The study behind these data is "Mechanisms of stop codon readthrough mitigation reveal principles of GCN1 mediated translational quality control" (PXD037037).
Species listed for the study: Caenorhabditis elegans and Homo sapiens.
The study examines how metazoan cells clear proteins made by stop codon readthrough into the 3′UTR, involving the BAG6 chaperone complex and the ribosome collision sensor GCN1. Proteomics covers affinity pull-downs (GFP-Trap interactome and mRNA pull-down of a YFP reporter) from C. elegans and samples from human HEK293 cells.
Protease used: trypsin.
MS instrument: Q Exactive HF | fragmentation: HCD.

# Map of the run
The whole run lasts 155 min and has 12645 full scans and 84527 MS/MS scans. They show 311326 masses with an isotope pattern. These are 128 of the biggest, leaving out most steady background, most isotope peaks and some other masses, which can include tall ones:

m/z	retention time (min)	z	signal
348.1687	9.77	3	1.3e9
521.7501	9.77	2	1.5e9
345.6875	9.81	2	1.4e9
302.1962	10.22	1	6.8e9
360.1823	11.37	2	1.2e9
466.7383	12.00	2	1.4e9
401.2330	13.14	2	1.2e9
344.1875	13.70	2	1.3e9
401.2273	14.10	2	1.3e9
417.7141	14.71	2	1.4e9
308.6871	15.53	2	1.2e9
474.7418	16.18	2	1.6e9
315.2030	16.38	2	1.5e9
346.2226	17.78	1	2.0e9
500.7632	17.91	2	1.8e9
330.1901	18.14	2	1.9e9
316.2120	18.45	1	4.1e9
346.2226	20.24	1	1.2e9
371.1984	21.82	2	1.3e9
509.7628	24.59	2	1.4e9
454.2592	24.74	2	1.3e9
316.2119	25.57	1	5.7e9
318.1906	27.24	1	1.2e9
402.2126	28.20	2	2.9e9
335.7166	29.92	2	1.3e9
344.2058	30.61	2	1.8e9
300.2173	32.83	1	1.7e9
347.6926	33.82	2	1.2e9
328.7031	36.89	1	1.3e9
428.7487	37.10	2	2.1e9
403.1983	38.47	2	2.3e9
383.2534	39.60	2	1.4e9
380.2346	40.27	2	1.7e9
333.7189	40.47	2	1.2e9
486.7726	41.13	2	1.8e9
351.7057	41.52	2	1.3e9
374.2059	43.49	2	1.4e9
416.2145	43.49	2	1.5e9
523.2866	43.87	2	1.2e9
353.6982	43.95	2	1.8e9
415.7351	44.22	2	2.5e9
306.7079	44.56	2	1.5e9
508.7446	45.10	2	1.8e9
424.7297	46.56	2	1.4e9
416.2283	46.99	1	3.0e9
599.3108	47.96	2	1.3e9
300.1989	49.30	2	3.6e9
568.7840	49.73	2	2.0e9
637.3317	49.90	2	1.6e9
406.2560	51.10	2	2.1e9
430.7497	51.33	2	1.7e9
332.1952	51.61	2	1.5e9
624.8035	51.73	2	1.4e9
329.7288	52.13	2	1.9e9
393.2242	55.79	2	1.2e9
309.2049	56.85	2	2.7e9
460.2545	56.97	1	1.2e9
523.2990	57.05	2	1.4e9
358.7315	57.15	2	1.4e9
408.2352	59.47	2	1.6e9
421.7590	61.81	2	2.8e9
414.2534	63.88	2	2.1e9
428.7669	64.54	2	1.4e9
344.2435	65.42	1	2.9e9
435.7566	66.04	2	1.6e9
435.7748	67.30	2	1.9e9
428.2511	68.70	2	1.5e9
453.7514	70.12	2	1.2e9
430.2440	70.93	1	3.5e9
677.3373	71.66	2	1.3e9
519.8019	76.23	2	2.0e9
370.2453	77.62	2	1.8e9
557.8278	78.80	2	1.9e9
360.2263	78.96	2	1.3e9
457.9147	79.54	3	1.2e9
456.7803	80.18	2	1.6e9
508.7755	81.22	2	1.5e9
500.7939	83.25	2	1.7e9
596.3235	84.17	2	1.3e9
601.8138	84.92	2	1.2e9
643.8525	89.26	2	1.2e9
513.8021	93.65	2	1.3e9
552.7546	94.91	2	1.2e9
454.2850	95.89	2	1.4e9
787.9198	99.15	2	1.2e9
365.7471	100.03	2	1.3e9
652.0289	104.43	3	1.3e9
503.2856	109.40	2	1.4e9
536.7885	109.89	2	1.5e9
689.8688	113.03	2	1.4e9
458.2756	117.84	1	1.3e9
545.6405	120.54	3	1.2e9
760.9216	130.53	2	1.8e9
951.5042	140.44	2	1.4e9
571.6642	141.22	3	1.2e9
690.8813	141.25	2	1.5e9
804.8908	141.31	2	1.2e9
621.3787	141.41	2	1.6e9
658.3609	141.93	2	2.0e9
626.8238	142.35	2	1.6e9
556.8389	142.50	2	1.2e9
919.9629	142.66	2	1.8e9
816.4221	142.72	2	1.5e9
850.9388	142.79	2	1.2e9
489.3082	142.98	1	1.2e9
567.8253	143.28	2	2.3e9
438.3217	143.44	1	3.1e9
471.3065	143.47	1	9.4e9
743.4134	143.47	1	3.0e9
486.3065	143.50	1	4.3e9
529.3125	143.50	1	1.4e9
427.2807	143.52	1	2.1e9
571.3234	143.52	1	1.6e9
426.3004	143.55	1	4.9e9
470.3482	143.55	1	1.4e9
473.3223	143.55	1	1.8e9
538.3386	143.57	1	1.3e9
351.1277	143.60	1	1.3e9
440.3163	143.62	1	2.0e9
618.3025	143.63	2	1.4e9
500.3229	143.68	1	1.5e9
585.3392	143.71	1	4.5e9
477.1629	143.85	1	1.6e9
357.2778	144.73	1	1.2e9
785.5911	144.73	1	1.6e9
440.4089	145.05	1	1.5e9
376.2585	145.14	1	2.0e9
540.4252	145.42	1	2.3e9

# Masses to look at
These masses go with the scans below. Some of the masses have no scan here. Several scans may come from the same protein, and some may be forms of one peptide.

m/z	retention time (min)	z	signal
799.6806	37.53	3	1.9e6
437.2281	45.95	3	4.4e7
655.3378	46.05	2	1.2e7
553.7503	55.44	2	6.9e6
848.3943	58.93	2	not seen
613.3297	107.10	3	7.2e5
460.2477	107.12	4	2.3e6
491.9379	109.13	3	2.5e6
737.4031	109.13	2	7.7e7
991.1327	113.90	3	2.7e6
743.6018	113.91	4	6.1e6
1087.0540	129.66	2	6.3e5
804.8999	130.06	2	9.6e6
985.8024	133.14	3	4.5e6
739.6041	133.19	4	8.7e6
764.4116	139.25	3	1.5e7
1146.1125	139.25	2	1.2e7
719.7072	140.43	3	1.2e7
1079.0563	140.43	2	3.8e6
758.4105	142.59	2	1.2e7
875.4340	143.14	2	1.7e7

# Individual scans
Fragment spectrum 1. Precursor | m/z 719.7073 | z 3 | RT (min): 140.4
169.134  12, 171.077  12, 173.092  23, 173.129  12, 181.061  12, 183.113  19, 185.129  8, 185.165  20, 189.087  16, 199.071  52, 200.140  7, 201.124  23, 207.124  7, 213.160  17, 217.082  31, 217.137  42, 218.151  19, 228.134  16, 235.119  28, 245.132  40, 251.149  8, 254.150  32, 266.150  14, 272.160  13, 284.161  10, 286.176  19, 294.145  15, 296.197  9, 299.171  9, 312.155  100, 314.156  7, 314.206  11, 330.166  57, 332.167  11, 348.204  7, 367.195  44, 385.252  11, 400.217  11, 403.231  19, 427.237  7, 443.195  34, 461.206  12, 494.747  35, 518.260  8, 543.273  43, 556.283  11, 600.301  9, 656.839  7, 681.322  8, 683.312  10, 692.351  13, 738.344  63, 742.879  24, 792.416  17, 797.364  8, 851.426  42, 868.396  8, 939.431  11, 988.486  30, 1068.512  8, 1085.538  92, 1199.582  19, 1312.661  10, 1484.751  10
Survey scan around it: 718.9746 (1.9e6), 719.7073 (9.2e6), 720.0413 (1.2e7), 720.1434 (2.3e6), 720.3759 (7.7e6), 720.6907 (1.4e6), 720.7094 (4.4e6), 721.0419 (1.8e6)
Peaks accounted for: y2 +AK 218.151 | y4 +NA 403.231 | y5 +D 518.260 | y6 +Y 681.322 | y7 +G 738.344 | y8 +I 851.426 | y9 +H 988.486 | y9^2 494.747 | y10 +P 1085.538 | y10^2 543.273 | y11 +N 1199.582 | y12 +L 1312.661 | y12^2 656.839 | y13^2 +A 692.351 | y14 +T 1484.751 | y14^2 742.879 | y15^2 +V 792.416 | b2 +ES 217.082 | b3 +L 330.166 | b4 +M 461.206 | y2-H2O 200.140 | y2-NH3 201.124 | y3-NH3 272.160 | y10-NH3 1068.512 | b2-H2O 199.071 | b3-H2O 312.155 | b4-H2O 443.195 | b5-H2O 556.283 | a2 189.087 | int(TA) 173.092 | int(AL) 185.129 | int(LV-CO) 185.165 | int(PH-CO) 207.124 | int(LV) 213.160 | int(LM-CO) 217.137 | int(LN) 228.134 | int(PH) 235.119 | int(LM) 245.132 | int(HI) 251.149 | int(TAL) 286.176 | int(LVT-H2O) 296.197 | int(ALN) 299.171 | int(SLM-H2O) 314.156 | int(LVT) 314.206 | int(SLM) 332.167 | int(PHI) 348.204 | int(TALN) 400.217 | int(PHIGYD) 683.312
Ranking: {"ESLMLVTALNPHIGYDNAAK": 0.99}
From: Probable fumarate hydratase, mitochondrial (fum-1, O17214)

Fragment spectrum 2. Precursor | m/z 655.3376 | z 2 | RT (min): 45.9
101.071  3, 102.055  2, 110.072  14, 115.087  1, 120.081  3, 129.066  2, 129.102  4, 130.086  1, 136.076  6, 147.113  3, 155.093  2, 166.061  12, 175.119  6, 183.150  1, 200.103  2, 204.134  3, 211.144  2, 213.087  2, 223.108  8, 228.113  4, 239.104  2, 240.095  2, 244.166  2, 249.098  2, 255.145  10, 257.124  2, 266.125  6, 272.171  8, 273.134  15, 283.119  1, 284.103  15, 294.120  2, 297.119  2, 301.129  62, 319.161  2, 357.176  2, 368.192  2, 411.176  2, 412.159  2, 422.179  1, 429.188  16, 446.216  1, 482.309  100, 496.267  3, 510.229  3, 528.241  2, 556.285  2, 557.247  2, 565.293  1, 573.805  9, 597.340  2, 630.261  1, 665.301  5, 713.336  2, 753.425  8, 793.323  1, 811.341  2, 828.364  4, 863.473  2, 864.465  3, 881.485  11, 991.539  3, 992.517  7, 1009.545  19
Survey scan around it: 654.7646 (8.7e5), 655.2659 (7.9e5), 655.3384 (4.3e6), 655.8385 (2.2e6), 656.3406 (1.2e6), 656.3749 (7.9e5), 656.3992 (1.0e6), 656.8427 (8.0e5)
Peaks accounted for: y1 +R 175.119 | y2 +P 272.171 | y4 +PL 482.309 | y5 +D 597.340 | y7 +GV 753.425 | y8 +Q 881.485 | y9 +Q 1009.545 | y10^2 +H 573.805 | b2 +YH 301.129 | b3 +Q 429.188 | b4 +Q 557.247 | b6 +GV 713.336 | b6^2 357.176 | b7 +D 828.364 | y2-NH3 255.145 | y8-H2O 863.473 | y8-NH3 864.465 | y9-H2O 991.539 | y9-NH3 992.517 | y9-H2O^2 496.267 | y10-NH3^2 565.293 | b2-H2O 283.119 | b3-H2O 411.176 | b3-NH3 412.159 | b7-NH3 811.341 | a2 273.134 | int(PL-CO) 183.150 | int(PL) 211.144 | int(DP) 213.087 | int(QQ) 257.124 | int(HQ) 266.125 | immonium Q 101.071 | immonium H 110.072 | immonium Y 136.076
Ranking: {"YHQQGVDPLPR": 0.99}
From: Large ribosomal subunit protein mL51 (mrpl-51, Q22438)

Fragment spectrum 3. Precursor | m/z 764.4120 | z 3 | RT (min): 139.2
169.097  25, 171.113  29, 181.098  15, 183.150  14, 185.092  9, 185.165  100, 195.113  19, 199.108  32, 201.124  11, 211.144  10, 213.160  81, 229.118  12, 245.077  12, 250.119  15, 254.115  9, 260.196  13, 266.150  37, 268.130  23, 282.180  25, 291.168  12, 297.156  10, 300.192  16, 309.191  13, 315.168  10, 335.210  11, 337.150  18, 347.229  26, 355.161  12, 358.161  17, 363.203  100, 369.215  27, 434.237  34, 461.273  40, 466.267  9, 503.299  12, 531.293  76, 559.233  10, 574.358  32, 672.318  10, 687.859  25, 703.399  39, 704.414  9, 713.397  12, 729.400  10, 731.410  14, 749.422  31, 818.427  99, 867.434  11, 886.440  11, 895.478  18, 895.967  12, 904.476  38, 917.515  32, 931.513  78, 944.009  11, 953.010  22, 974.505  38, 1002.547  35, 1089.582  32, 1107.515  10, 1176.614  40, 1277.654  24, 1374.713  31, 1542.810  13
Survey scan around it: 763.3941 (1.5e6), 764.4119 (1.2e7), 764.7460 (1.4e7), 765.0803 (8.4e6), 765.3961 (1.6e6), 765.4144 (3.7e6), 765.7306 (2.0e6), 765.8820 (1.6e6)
Peaks accounted for: y2 +LK 260.196 | y3 +S 347.229 | y4 +N 461.273 | y5 +L 574.358 | y6 +E 703.399 | y7 +D 818.427 | y8 +I 931.513 | y9 +A 1002.547 | y10 +S 1089.582 | y11 +S 1176.614 | y12 +T 1277.654 | y13 +P 1374.713 | y13^2 687.859 | y15 +PA 1542.810 | y18^2 +PPA 904.476 | y19^2 +P 953.010 | b2 +VL 213.160 | b3 +S 300.192 | b8 749.422 | b10 +PA 917.515 | y18-H2O^2 895.478 | y18-NH3^2 895.967 | b3-H2O 282.180 | b4-H2O 369.215 | b8-H2O 731.410 | a2 185.165 | int(PA) 169.097 | int(PT-CO) 171.113 | int(PT-H2O) 181.098 | int(SP) 185.092 | int(PP) 195.113 | int(PT) 199.108 | int(LS) 201.124 | int(ID) 229.118 | int(DE) 245.077 | int(PPA) 266.150 | int(LNS-H2O) 297.156 | int(LNS) 315.168 | int(IDE) 358.161 | int(PPPA) 363.203 | int(PPAPA) 434.237 | int(PPPAPA) 531.293
Ranking: {"VLSSPPPAPAPTSSAIDELNSLK": 0.99}
From: Mitochondrial import inner membrane translocase subunit TIM50 (scpl-4, Q22647)

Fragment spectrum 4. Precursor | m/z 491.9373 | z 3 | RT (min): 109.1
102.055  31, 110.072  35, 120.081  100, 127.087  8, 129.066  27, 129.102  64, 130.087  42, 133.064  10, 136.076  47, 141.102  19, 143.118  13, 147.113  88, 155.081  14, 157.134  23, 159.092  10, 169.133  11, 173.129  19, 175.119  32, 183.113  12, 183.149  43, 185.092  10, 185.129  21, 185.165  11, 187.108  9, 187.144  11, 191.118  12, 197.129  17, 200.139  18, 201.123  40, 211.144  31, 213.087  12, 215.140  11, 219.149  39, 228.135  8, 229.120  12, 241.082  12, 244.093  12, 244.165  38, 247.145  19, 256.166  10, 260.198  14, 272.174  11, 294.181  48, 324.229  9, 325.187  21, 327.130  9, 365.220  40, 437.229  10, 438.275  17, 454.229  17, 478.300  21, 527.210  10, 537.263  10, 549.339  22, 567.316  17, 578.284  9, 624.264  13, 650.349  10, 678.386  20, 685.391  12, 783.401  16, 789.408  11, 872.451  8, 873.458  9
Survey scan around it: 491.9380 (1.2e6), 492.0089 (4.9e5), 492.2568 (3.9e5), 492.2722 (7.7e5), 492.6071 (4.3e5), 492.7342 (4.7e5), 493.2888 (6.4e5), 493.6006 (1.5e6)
Peaks accounted for: y1 +K 147.113 | y2 +F 294.181 | y3 +A 365.220 | y3^2 183.113 | y4 +I 478.300 | y5 +A 549.339 | y6 +E 678.386 | b2 +LP 211.144 | b3 +I 324.229 | b4 +N 438.275 | b5 +E 567.316 | y1-H2O 129.102 | y1-NH3 130.087 | y7-NH3 789.408 | b6-H2O 650.349 | a2 183.149 | int(AIA) 256.166 | int(PIN) 325.187 | int(PINE) 454.229 | immonium E 102.055 | immonium F 120.081
Ranking: {"LPINETQEAIAFK": 0.99}
From: Mitochondrial import inner membrane translocase subunit TIM50 (scpl-4, Q22647)

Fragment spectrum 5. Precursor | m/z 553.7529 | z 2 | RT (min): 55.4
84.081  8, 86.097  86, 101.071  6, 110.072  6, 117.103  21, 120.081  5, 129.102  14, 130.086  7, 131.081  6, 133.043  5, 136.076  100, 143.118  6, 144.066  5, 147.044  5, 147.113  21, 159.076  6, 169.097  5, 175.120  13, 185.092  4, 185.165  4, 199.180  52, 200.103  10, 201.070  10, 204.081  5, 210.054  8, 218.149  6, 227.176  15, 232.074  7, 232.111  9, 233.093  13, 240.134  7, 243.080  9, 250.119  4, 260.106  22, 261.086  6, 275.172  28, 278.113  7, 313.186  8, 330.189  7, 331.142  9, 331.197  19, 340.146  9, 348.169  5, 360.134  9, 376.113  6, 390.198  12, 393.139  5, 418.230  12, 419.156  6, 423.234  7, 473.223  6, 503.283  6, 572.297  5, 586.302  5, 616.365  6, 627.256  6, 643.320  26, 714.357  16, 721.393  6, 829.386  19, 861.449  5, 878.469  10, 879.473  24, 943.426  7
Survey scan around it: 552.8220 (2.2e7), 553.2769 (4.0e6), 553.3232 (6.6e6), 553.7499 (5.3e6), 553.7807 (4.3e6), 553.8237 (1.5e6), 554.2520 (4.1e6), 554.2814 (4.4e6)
Peaks accounted for: y1 +R 175.120 | y3 +TF 423.234 | y4 +Y 586.302 | y5 +G 643.320 | y6 +A 714.357 | y7 +D 829.386 | y8 +N 943.426 | b2 +YN 278.113 | b3 +D 393.139 | b2-H2O 260.106 | b2-NH3 261.086 | b3-NH3 376.113 | a2 250.119 | immonium F 120.081 | immonium Y 136.076
Ranking: {"YNDAGYTFR": 0.90}
From: Large ribosomal subunit protein mL51 (mrpl-51, Q22438)

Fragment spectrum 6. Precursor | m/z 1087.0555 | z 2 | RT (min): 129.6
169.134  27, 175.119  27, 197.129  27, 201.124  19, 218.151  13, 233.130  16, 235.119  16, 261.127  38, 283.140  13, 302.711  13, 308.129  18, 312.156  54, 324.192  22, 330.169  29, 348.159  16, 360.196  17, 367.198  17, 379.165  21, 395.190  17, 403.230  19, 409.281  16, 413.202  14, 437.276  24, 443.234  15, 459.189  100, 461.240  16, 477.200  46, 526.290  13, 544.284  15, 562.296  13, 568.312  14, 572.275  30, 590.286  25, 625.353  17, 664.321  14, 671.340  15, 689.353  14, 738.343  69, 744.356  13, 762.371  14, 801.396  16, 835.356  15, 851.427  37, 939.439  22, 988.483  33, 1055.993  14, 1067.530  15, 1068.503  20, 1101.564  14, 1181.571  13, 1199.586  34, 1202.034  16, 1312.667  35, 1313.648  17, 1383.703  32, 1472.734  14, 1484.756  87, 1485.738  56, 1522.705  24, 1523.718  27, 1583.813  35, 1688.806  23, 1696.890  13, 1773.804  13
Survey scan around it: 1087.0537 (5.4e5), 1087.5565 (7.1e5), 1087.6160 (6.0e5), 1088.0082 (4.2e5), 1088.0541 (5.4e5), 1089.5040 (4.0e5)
Compared with scan 1, this peptide measures about 16.00 Da heavier. Shared peaks include scan 1's y2, y4, y7, y8, y9, y11, y12 and y14. Moved by the same mass: that scan's b4 to 477.200.
Peaks accounted for: y2 +AK 218.151 | y4 +NA 403.230 | y7 +GYD 738.343 | y8 +I 851.427 | y9 +H 988.483 | y11 +NP 1199.586 | y12 +L 1312.667 | y13 +A 1383.703 | y14 +T 1484.756 | y15 +V 1583.813 | y16 +L 1696.890 | b3 +ESL 330.169 | b4 +M(+15.99) 477.200 | b5 +L 590.286 | b6 +V 689.353 | y2-NH3 201.124 | y10-H2O 1067.530 | y10-NH3 1068.503 | y11-H2O 1181.571 | b3-H2O 312.156 | b4-CH4SO 413.202 | b4-H2O 459.189 | b5-CH4SO 526.290 | b5-H2O 572.275 | b6-CH4SO 625.353 | b6-H2O 671.340 | int(LM(+15.99)-CO) 233.130 | int(PH) 235.119 | int(LM(+15.99)) 261.127 | int(SLM(+15.99)) 348.159 | int(M(+15.99)LV) 360.196 | int(SLM(+15.99)L) 461.240
Ranking: {"ESLM(+15.99)LVTALNPHIGYDNAAK": 0.99}
From: Probable fumarate hydratase, mitochondrial (fum-1, O17214)

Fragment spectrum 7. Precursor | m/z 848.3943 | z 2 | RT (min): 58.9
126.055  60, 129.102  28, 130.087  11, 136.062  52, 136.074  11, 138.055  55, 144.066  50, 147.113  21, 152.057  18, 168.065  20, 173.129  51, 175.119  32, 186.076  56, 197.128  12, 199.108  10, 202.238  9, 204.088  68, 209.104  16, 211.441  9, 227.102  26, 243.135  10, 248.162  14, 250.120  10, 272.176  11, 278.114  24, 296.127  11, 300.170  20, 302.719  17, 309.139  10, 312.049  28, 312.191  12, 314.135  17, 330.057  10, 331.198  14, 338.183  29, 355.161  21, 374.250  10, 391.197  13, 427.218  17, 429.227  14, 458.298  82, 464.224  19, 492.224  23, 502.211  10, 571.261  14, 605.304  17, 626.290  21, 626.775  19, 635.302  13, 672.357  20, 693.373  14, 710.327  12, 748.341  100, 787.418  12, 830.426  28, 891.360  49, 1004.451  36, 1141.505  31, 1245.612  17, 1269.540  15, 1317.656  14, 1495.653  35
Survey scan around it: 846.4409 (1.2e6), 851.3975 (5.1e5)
Peaks accounted for: y1 +R 175.119 | y2 +Y 338.183 | y6 891.360 | y7 +I 1004.451 | y8 +H 1141.505 | y8^2 571.261 | y11 +PEQ 1495.653 | y11^2 748.341 | b4 427.218 | y9-H2O^2 626.290 | y9-NH3^2 626.775 | b7-H2O 787.418 | a2 173.129 | int(PEQ) 355.161 | int(PEQH) 492.224 | int(PEQHI) 605.304 | immonium Y 136.074
Ranking: {"TVPEQHIC(+57.02)TYEYR": 0.99}
From: Endoprotease bli-4 (bli-4, P51559)

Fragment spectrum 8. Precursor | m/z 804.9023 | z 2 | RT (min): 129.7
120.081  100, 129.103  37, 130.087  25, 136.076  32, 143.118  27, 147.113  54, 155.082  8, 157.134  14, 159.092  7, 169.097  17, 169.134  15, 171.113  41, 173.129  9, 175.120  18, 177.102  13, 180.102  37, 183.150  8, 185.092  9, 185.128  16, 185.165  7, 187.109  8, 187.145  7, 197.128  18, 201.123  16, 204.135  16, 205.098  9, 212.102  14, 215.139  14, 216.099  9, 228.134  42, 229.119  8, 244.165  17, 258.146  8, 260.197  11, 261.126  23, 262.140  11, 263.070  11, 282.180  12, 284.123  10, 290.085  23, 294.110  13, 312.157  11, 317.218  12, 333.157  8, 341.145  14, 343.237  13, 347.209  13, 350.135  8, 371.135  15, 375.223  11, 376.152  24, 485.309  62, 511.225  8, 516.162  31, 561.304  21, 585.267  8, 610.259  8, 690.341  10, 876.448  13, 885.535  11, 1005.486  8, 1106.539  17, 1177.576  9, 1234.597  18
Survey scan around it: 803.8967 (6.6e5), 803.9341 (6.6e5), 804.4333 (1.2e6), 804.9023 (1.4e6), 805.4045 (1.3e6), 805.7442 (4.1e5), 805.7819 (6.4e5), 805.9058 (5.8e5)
Peaks accounted for: y1 +K 147.113 | y2 +D 262.140 | y3 +L 375.223 | y4 +W 561.304 | y5 +E 690.341 | y7 +SV 876.448 | y8 +E 1005.486 | y9 +T 1106.539 | y10 +A 1177.576 | b2 +VA 171.113 | b3 +G 228.134 | y1-H2O 129.103 | y1-NH3 130.087 | a2 143.118 | int(AGFG) 333.157 | immonium F 120.081 | immonium W 159.092
Ranking: {"VAGFGATESVEWLDK": 0.99}
From: PhosphoLipase A2 Group (plag-15, Q21515)
Likely also present: LM(+15.99)DYAIASQIPALGK (2+), giving y2 204.135 | b2 261.126 | y3 317.218 | b3 376.152 | y5 485.309 | b5 610.259

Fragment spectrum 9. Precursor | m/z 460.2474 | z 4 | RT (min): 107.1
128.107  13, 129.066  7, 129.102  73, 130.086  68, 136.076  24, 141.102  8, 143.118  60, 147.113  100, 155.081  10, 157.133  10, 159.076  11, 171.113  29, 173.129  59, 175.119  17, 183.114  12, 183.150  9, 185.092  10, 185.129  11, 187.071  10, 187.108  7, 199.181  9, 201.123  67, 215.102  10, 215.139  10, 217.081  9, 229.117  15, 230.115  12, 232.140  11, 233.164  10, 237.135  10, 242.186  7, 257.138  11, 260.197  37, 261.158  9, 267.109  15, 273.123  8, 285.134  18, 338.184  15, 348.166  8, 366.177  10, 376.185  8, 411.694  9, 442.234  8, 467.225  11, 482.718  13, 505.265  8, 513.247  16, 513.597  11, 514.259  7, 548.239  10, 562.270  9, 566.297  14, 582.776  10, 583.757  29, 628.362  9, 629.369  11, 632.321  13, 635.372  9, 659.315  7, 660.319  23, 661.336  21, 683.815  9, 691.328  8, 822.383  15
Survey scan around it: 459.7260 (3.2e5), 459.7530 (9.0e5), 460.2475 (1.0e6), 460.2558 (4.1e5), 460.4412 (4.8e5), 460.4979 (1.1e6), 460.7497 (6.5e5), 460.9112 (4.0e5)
Peaks accounted for: y1 +K 147.113 | y2 +L 260.197 | y13^3 513.597 | b2 +VT 201.123 | b5 +VHE 566.297 | y1-H2O 129.102 | y1-NH3 130.086 | y2-H2O 242.186 | y9-NH3^2 505.265 | b2-H2O 183.114 | a2 173.129 | int(TVH) 338.184 | int(VHE-H2O) 348.166 | int(VHE) 366.177 | int(EVF) 376.185 | int(TVHE) 467.225 | int(HEVF) 513.247
Ranking: {"VTVHEVFQADHMAILK": 0.90}
From: PhosphoLipase A2 Group (plag-15, Q21515)

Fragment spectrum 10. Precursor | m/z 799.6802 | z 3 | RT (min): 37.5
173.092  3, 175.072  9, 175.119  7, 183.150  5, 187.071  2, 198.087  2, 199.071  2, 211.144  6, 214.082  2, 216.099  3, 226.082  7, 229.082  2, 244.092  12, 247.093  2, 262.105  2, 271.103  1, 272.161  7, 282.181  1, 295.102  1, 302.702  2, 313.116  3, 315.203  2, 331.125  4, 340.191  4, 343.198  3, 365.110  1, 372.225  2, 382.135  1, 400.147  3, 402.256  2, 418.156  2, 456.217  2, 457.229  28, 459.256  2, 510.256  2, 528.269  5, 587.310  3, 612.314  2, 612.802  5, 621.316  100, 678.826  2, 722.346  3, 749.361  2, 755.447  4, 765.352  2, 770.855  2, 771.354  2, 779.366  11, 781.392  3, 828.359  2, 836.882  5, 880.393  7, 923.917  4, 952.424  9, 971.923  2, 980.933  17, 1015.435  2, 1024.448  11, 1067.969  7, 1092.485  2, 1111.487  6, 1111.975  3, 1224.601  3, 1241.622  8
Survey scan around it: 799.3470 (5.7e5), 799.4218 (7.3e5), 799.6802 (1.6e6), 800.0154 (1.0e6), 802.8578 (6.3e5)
Peaks accounted for: y1 +R 175.119 | y3 +AR 402.256 | y11 1241.622 | y11^2 621.316 | y12^2 +D 678.826 | y13^2 +S 722.346 | y14^2 +N 779.366 | y15^2 +D 836.882 | y16^2 +S 880.393 | y17^2 +S 923.917 | y18^2 +G 952.424 | y19^2 +G 980.933 | y20^2 +S 1024.448 | y21^2 +S 1067.969 | y22^2 +S 1111.487 | b2 +SS 175.072 | b3 +S 262.105 | y11-NH3 1224.601 | y11-H2O^2 612.314 | y11-NH3^2 612.802 | y14-NH3^2 770.855 | y15-NH3^2 828.359 | y19-H2O^2 971.923 | y20-H2O^2 1015.435 | b3-H2O 244.092 | b4-H2O 331.125 | b5-H2O 418.156 | y14-NH3^2 isotope 771.354
Ranking: {"SSSSSGGSSDNSDPGNAEEIEARR with an M+1 precursor": 0.99}
From: Mitochondrial import inner membrane translocase subunit TIM50 (scpl-4, Q22647)

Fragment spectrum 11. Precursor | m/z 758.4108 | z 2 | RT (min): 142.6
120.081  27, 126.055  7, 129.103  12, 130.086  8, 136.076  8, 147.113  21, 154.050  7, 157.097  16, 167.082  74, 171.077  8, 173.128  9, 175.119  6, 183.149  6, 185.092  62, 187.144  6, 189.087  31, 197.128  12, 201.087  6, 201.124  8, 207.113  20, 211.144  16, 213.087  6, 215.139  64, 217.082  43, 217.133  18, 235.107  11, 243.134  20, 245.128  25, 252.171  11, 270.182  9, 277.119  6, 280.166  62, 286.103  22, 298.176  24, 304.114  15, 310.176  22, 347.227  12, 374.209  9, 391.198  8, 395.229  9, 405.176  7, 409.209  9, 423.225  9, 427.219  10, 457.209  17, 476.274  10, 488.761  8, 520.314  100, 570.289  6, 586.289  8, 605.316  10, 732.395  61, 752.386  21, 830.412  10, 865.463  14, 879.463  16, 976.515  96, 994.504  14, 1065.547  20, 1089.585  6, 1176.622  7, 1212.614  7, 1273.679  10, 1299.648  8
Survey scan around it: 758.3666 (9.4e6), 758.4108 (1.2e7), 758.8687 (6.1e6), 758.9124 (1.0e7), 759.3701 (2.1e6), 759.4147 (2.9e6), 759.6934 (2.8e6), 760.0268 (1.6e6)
Peaks accounted for: y1 +K 147.113 | y2 +Y 310.176 | y4 +PL 520.314 | y6 +PD 732.395 | y7 +F 879.463 | y8 +P 976.515 | y8^2 488.761 | y10 +SL 1176.622 | y11 +P 1273.679 | b2 +EI 243.134 | b4 +PS 427.219 | y1-H2O 129.103 | y1-NH3 130.086 | b4-H2O 409.209 | a2 215.139 | int(IPS-H2O) 280.166 | int(IPS) 298.176 | int(PLY) 374.209 | int(PSLP) 395.229 | int(PDPL) 423.225 | int(PFPD) 457.209 | int(PDPLY) 586.289 | immonium F 120.081 | immonium Y 136.076
Ranking: {"EIPSLPFPDPLYK": 0.99}
From: Endoprotease bli-4 (bli-4, P51559)

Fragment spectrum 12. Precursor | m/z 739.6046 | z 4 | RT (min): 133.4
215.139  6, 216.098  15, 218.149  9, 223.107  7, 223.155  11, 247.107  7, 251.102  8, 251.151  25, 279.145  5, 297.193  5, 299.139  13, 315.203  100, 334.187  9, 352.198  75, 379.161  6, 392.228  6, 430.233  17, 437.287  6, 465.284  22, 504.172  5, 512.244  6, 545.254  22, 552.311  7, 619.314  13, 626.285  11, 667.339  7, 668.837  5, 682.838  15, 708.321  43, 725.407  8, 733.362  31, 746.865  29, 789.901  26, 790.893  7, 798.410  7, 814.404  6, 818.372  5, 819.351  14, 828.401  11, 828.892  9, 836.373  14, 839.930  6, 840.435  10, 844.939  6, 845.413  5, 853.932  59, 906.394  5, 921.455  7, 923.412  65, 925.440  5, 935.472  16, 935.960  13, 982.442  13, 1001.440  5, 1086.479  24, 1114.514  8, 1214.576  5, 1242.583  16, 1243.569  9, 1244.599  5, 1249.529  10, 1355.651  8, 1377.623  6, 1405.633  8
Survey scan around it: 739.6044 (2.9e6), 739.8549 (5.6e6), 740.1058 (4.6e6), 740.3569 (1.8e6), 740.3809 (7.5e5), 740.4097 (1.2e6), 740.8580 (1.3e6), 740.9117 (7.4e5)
Peaks accounted for: y2 +AK 218.149 | y3 +P 315.203 | y4 +D 430.233 | y5 +D 545.254 | y6 +Y 708.321 | y7 +Q 836.373 | y8 +S 923.412 | y9 +Y 1086.479 | y10 +Y 1249.529 | y11 +Q 1377.623 | b2 +TI 215.139 | b3 +H 352.198 | b4 +L 465.284 | b5 +S 552.311 | b6 +D 667.339 | b9 +AED 982.442 | b11^2 +VR 619.314 | b13^2 +PM 733.362 | b14^2 +L 789.901 | b15^2 +Q 853.932 | b16^2 +Y 935.472 | y3-H2O 297.193 | y7-H2O 818.372 | y7-NH3 819.351 | y8-NH3 906.394 | b3-H2O 334.187 | b15-H2O^2 844.939 | b15-NH3^2 845.413 | a4 437.287 | int(SQ) 216.098 | int(YS-CO) 223.107 | int(IH-CO) 223.155 | int(YS) 251.102 | int(IH) 251.151 | int(YSQ) 379.161
Ranking: {"TIHLSDAEDVRPMLQYYSQYDDPAK": 0.99}
From: Mitochondrial import inner membrane translocase subunit TIM50 (scpl-4, Q22647)

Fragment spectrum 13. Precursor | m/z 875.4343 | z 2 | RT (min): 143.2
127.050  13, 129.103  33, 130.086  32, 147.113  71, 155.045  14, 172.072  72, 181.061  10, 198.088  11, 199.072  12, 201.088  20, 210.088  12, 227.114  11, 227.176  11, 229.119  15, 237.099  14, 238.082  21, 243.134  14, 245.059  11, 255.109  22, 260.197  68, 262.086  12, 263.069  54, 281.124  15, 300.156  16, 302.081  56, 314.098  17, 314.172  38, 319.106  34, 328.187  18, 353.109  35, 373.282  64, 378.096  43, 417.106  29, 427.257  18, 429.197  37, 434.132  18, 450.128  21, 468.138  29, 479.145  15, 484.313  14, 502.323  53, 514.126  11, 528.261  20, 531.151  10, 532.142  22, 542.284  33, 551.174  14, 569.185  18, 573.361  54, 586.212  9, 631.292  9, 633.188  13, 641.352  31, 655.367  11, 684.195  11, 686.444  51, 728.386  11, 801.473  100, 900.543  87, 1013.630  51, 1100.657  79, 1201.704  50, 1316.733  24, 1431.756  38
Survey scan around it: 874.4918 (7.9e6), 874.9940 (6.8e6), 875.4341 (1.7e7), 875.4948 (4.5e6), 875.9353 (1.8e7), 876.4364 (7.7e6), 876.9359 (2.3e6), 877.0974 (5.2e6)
Peaks accounted for: y1 +K 147.113 | y2 +L 260.197 | y3 +L 373.282 | y4 +E 502.323 | y5 +A 573.361 | y6 +L 686.444 | y7 +D 801.473 | y8 +V 900.543 | y9 +L 1013.630 | y10 +S 1100.657 | y11 +T 1201.704 | y12 +D 1316.733 | y13 +D 1431.756 | b2 +GN 172.072 | b3 +M(+15.99) 319.106 | b4 +D 434.132 | y1-H2O 129.103 | y1-NH3 130.086 | y4-H2O 484.313 | b2-NH3 155.045 | b3-CH4SO 255.109 | b3-NH3 302.081 | b4-NH3 417.106 | b5-H2O 531.151 | b6-CH4SO 586.212 | b6-NH3 633.188 | int(AE) 201.088 | int(LL) 227.176 | int(DL) 229.119 | int(EL) 243.134 | int(NM(+15.99)) 262.086 | int(M(+15.99)D) 263.069 | int(DLA) 300.156 | int(LAE) 314.172 | int(LVD) 328.187 | int(M(+15.99)DD) 378.096 | int(LAEL) 427.257 | int(DLAE) 429.197 | int(M(+15.99)DDT) 479.145
Ranking: {"GNM(+15.99)DDTSLVDLAELLK": 0.99}
From: Mitochondrial import inner membrane translocase subunit TIM50 (scpl-4, Q22647)

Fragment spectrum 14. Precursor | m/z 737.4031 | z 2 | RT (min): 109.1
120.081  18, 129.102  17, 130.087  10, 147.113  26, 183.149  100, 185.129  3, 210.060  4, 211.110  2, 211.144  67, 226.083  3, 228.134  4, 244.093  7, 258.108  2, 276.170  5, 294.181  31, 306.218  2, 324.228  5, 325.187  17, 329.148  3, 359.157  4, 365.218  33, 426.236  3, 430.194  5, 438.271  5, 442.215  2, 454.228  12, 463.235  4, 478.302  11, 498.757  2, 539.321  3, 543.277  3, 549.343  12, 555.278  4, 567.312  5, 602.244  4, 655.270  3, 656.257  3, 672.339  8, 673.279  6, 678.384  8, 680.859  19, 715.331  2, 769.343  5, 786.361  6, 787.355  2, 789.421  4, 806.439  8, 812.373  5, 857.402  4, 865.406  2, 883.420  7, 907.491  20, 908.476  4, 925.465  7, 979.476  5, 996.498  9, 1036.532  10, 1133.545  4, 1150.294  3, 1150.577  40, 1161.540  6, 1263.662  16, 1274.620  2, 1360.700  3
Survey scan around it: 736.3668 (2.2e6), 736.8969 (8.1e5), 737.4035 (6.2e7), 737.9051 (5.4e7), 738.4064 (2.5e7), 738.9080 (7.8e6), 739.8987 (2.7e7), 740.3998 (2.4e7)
Same neutral mass as scan 4, in a different charge state and at about the same time. Recurring here: scan 4's b4, b5, y1, y2, y3, y4, y5 and y6.
Peaks accounted for: y1 +K 147.113 | y2 +F 294.181 | y3 +A 365.218 | y4 +I 478.302 | y5 +A 549.343 | y6 +E 678.384 | y7 +Q 806.439 | y8 +T 907.491 | y9 +E 1036.532 | y10 +N 1150.577 | y11 +I 1263.662 | y12 +P 1360.700 | y12^2 680.859 | b2 +LP 211.144 | b3 +I 324.228 | b4 +N 438.271 | b5 +E 567.312 | b8 +TQE 925.465 | b9 +A 996.498 | y1-H2O 129.102 | y1-NH3 130.087 | y2-H2O 276.170 | y7-NH3 789.421 | y10-NH3 1133.545 | y12-NH3^2 672.339 | b3-H2O 306.218 | b9-NH3 979.476 | a2 183.149 | a5 539.321 | int(AI) 185.129 | int(NE-H2O) 226.083 | int(IN) 228.134 | int(NE) 244.093 | int(QE) 258.108 | int(PIN) 325.187 | int(QEA) 329.148 | int(ETQ) 359.157 | int(TQEA) 430.194 | int(PINE) 454.228 | int(PINET) 555.278 | immonium F 120.081
Ranking: {"LPINETQEAIAFK": 0.99}
From: Mitochondrial import inner membrane translocase subunit TIM50 (scpl-4, Q22647)

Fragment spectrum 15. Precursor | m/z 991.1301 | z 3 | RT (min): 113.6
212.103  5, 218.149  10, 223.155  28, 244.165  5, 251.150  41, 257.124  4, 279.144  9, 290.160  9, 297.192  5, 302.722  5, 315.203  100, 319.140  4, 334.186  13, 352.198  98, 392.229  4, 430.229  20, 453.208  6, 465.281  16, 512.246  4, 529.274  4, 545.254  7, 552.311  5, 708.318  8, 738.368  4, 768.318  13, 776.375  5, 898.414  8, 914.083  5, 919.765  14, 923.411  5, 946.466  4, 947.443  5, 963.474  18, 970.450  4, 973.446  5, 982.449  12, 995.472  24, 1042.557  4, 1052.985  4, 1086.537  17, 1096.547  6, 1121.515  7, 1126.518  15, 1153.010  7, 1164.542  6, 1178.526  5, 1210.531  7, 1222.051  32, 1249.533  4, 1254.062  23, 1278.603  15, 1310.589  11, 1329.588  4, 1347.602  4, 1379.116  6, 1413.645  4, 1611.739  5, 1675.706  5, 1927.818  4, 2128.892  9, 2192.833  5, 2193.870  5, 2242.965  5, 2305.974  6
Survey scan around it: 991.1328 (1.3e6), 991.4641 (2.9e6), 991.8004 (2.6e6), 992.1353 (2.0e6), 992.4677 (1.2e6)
Relative to scan 12, the neutral mass is about 15.98 Da heavier. Shared peaks include scan 12's b9, y2, y3, y4, y5, y6, y8 and y10.
Peaks accounted for: y2 +AK 218.149 | y3 +P 315.203 | y4 +D 430.229 | y5 +D 545.254 | y6 +Y 708.318 | y8 +SQ 923.411 | y10 +YY 1249.533 | y16^2 995.472 | y17^2 +D 1052.985 | y19^2 +AE 1153.010 | y20^2 +D 1210.531 | y21^2 +S 1254.062 | y22^2 +L 1310.589 | y23^2 +H 1379.116 | b3 +TIH 352.198 | b4 +L 465.281 | b5 +S 552.311 | b7 +DA 738.368 | b9 +ED 982.449 | y3-H2O 297.192 | y8-H2O^2 453.208 | y16-CH4SO^2 963.474 | y21-CH4SO^2 1222.051 | y22-CH4SO^2 1278.603 | b3-H2O 334.186 | int(IH-CO) 223.155 | int(IH) 251.150
Ranking: {"TIHLSDAEDVRPM(+15.99)LQYYSQYDDPAK": 0.99}
From: Mitochondrial import inner membrane translocase subunit TIM50 (scpl-4, Q22647)

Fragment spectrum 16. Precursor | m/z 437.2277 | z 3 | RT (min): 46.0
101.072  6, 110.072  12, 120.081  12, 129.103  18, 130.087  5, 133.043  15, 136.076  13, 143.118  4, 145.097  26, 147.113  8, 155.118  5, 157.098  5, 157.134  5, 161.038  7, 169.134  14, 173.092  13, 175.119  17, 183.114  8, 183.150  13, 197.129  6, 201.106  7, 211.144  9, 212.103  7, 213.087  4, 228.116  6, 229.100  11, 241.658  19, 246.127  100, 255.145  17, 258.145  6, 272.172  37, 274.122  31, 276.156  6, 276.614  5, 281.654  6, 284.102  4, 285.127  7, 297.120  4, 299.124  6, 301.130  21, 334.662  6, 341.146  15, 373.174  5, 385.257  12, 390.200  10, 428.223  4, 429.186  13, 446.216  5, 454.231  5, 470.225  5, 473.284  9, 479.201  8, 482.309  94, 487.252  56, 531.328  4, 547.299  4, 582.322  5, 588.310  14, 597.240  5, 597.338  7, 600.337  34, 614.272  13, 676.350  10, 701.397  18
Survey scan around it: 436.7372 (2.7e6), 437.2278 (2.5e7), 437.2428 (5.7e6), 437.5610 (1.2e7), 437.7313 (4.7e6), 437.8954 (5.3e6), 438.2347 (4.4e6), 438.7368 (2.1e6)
The same neutral mass as scan 2, at another charge and at about the same time. Shared peaks include that scan's b2, b3, y1, y2, y4 and y5.
Peaks accounted for: y1 +R 175.119 | y2 +P 272.172 | y3 +L 385.257 | y4 +P 482.309 | y4^2 241.658 | y5 +D 597.338 | b2 +YH 301.130 | b3 +Q 429.186 | b5 +QG 614.272 | y2-NH3 255.145 | b5-NH3 597.240 | b5-NH3^2 299.124 | immonium Q 101.072 | immonium H 110.072 | immonium Y 136.076
Ranking: {"YHQQGVDPLPR": 0.99}
From: Large ribosomal subunit protein mL51 (mrpl-51, Q22438)

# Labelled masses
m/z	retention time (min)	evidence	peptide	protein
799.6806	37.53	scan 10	SSSSSGGSSDNSDPGNAEEIEARR with an M+1 precursor	scpl-4
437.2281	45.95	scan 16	YHQQGVDPLPR	mrpl-51
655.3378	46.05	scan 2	YHQQGVDPLPR	mrpl-51
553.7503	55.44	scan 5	YNDAGYTFR	mrpl-51
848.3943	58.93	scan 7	TVPEQHIC(+57.02)TYEYR	bli-4
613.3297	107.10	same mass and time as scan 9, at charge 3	VTVHEVFQADHMAILK	plag-15
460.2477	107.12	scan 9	VTVHEVFQADHMAILK	plag-15
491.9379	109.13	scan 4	LPINETQEAIAFK	scpl-4
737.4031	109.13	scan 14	LPINETQEAIAFK	scpl-4
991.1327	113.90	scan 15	TIHLSDAEDVRPM(+15.99)LQYYSQYDDPAK	scpl-4
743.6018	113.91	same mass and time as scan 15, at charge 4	TIHLSDAEDVRPM(+15.99)LQYYSQYDDPAK	scpl-4
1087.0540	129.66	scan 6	ESLM(+15.99)LVTALNPHIGYDNAAK	fum-1
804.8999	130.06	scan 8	VAGFGATESVEWLDK	plag-15
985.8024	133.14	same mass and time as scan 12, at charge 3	TIHLSDAEDVRPMLQYYSQYDDPAK	scpl-4
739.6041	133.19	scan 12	TIHLSDAEDVRPMLQYYSQYDDPAK	scpl-4
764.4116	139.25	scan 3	VLSSPPPAPAPTSSAIDELNSLK	scpl-4
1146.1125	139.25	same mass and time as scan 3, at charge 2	VLSSPPPAPAPTSSAIDELNSLK	scpl-4
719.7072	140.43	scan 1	ESLMLVTALNPHIGYDNAAK	fum-1
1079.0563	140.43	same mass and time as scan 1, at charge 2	ESLMLVTALNPHIGYDNAAK	fum-1
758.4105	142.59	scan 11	EIPSLPFPDPLYK	bli-4
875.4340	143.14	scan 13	GNM(+15.99)DDTSLVDLAELLK	scpl-4

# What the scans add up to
- Scans 2, 5 and 16: 2 peptides of Large ribosomal subunit protein mL51 (mrpl-51, Q22438). These scans cover residues 41-60 of its 199 residues.
- Scans 3, 4, 10, 12, 13, 14 and 15: 5 peptides of Mitochondrial import inner membrane translocase subunit TIM50 (scpl-4, Q22647). These scans cover residues 65-77, 101-123, 136-159 and 370-410 of its 452 residues.
- Scans 7 and 11: 2 peptides of Endoprotease bli-4 (bli-4, P51559). These scans cover residues 154-166 and 491-503 of its 942 residues.
- Scans 8 and 9: 2 peptides of PhosphoLipase A2 Group (plag-15, Q21515). These scans cover residues 112-126 and 386-401 of its 417 residues.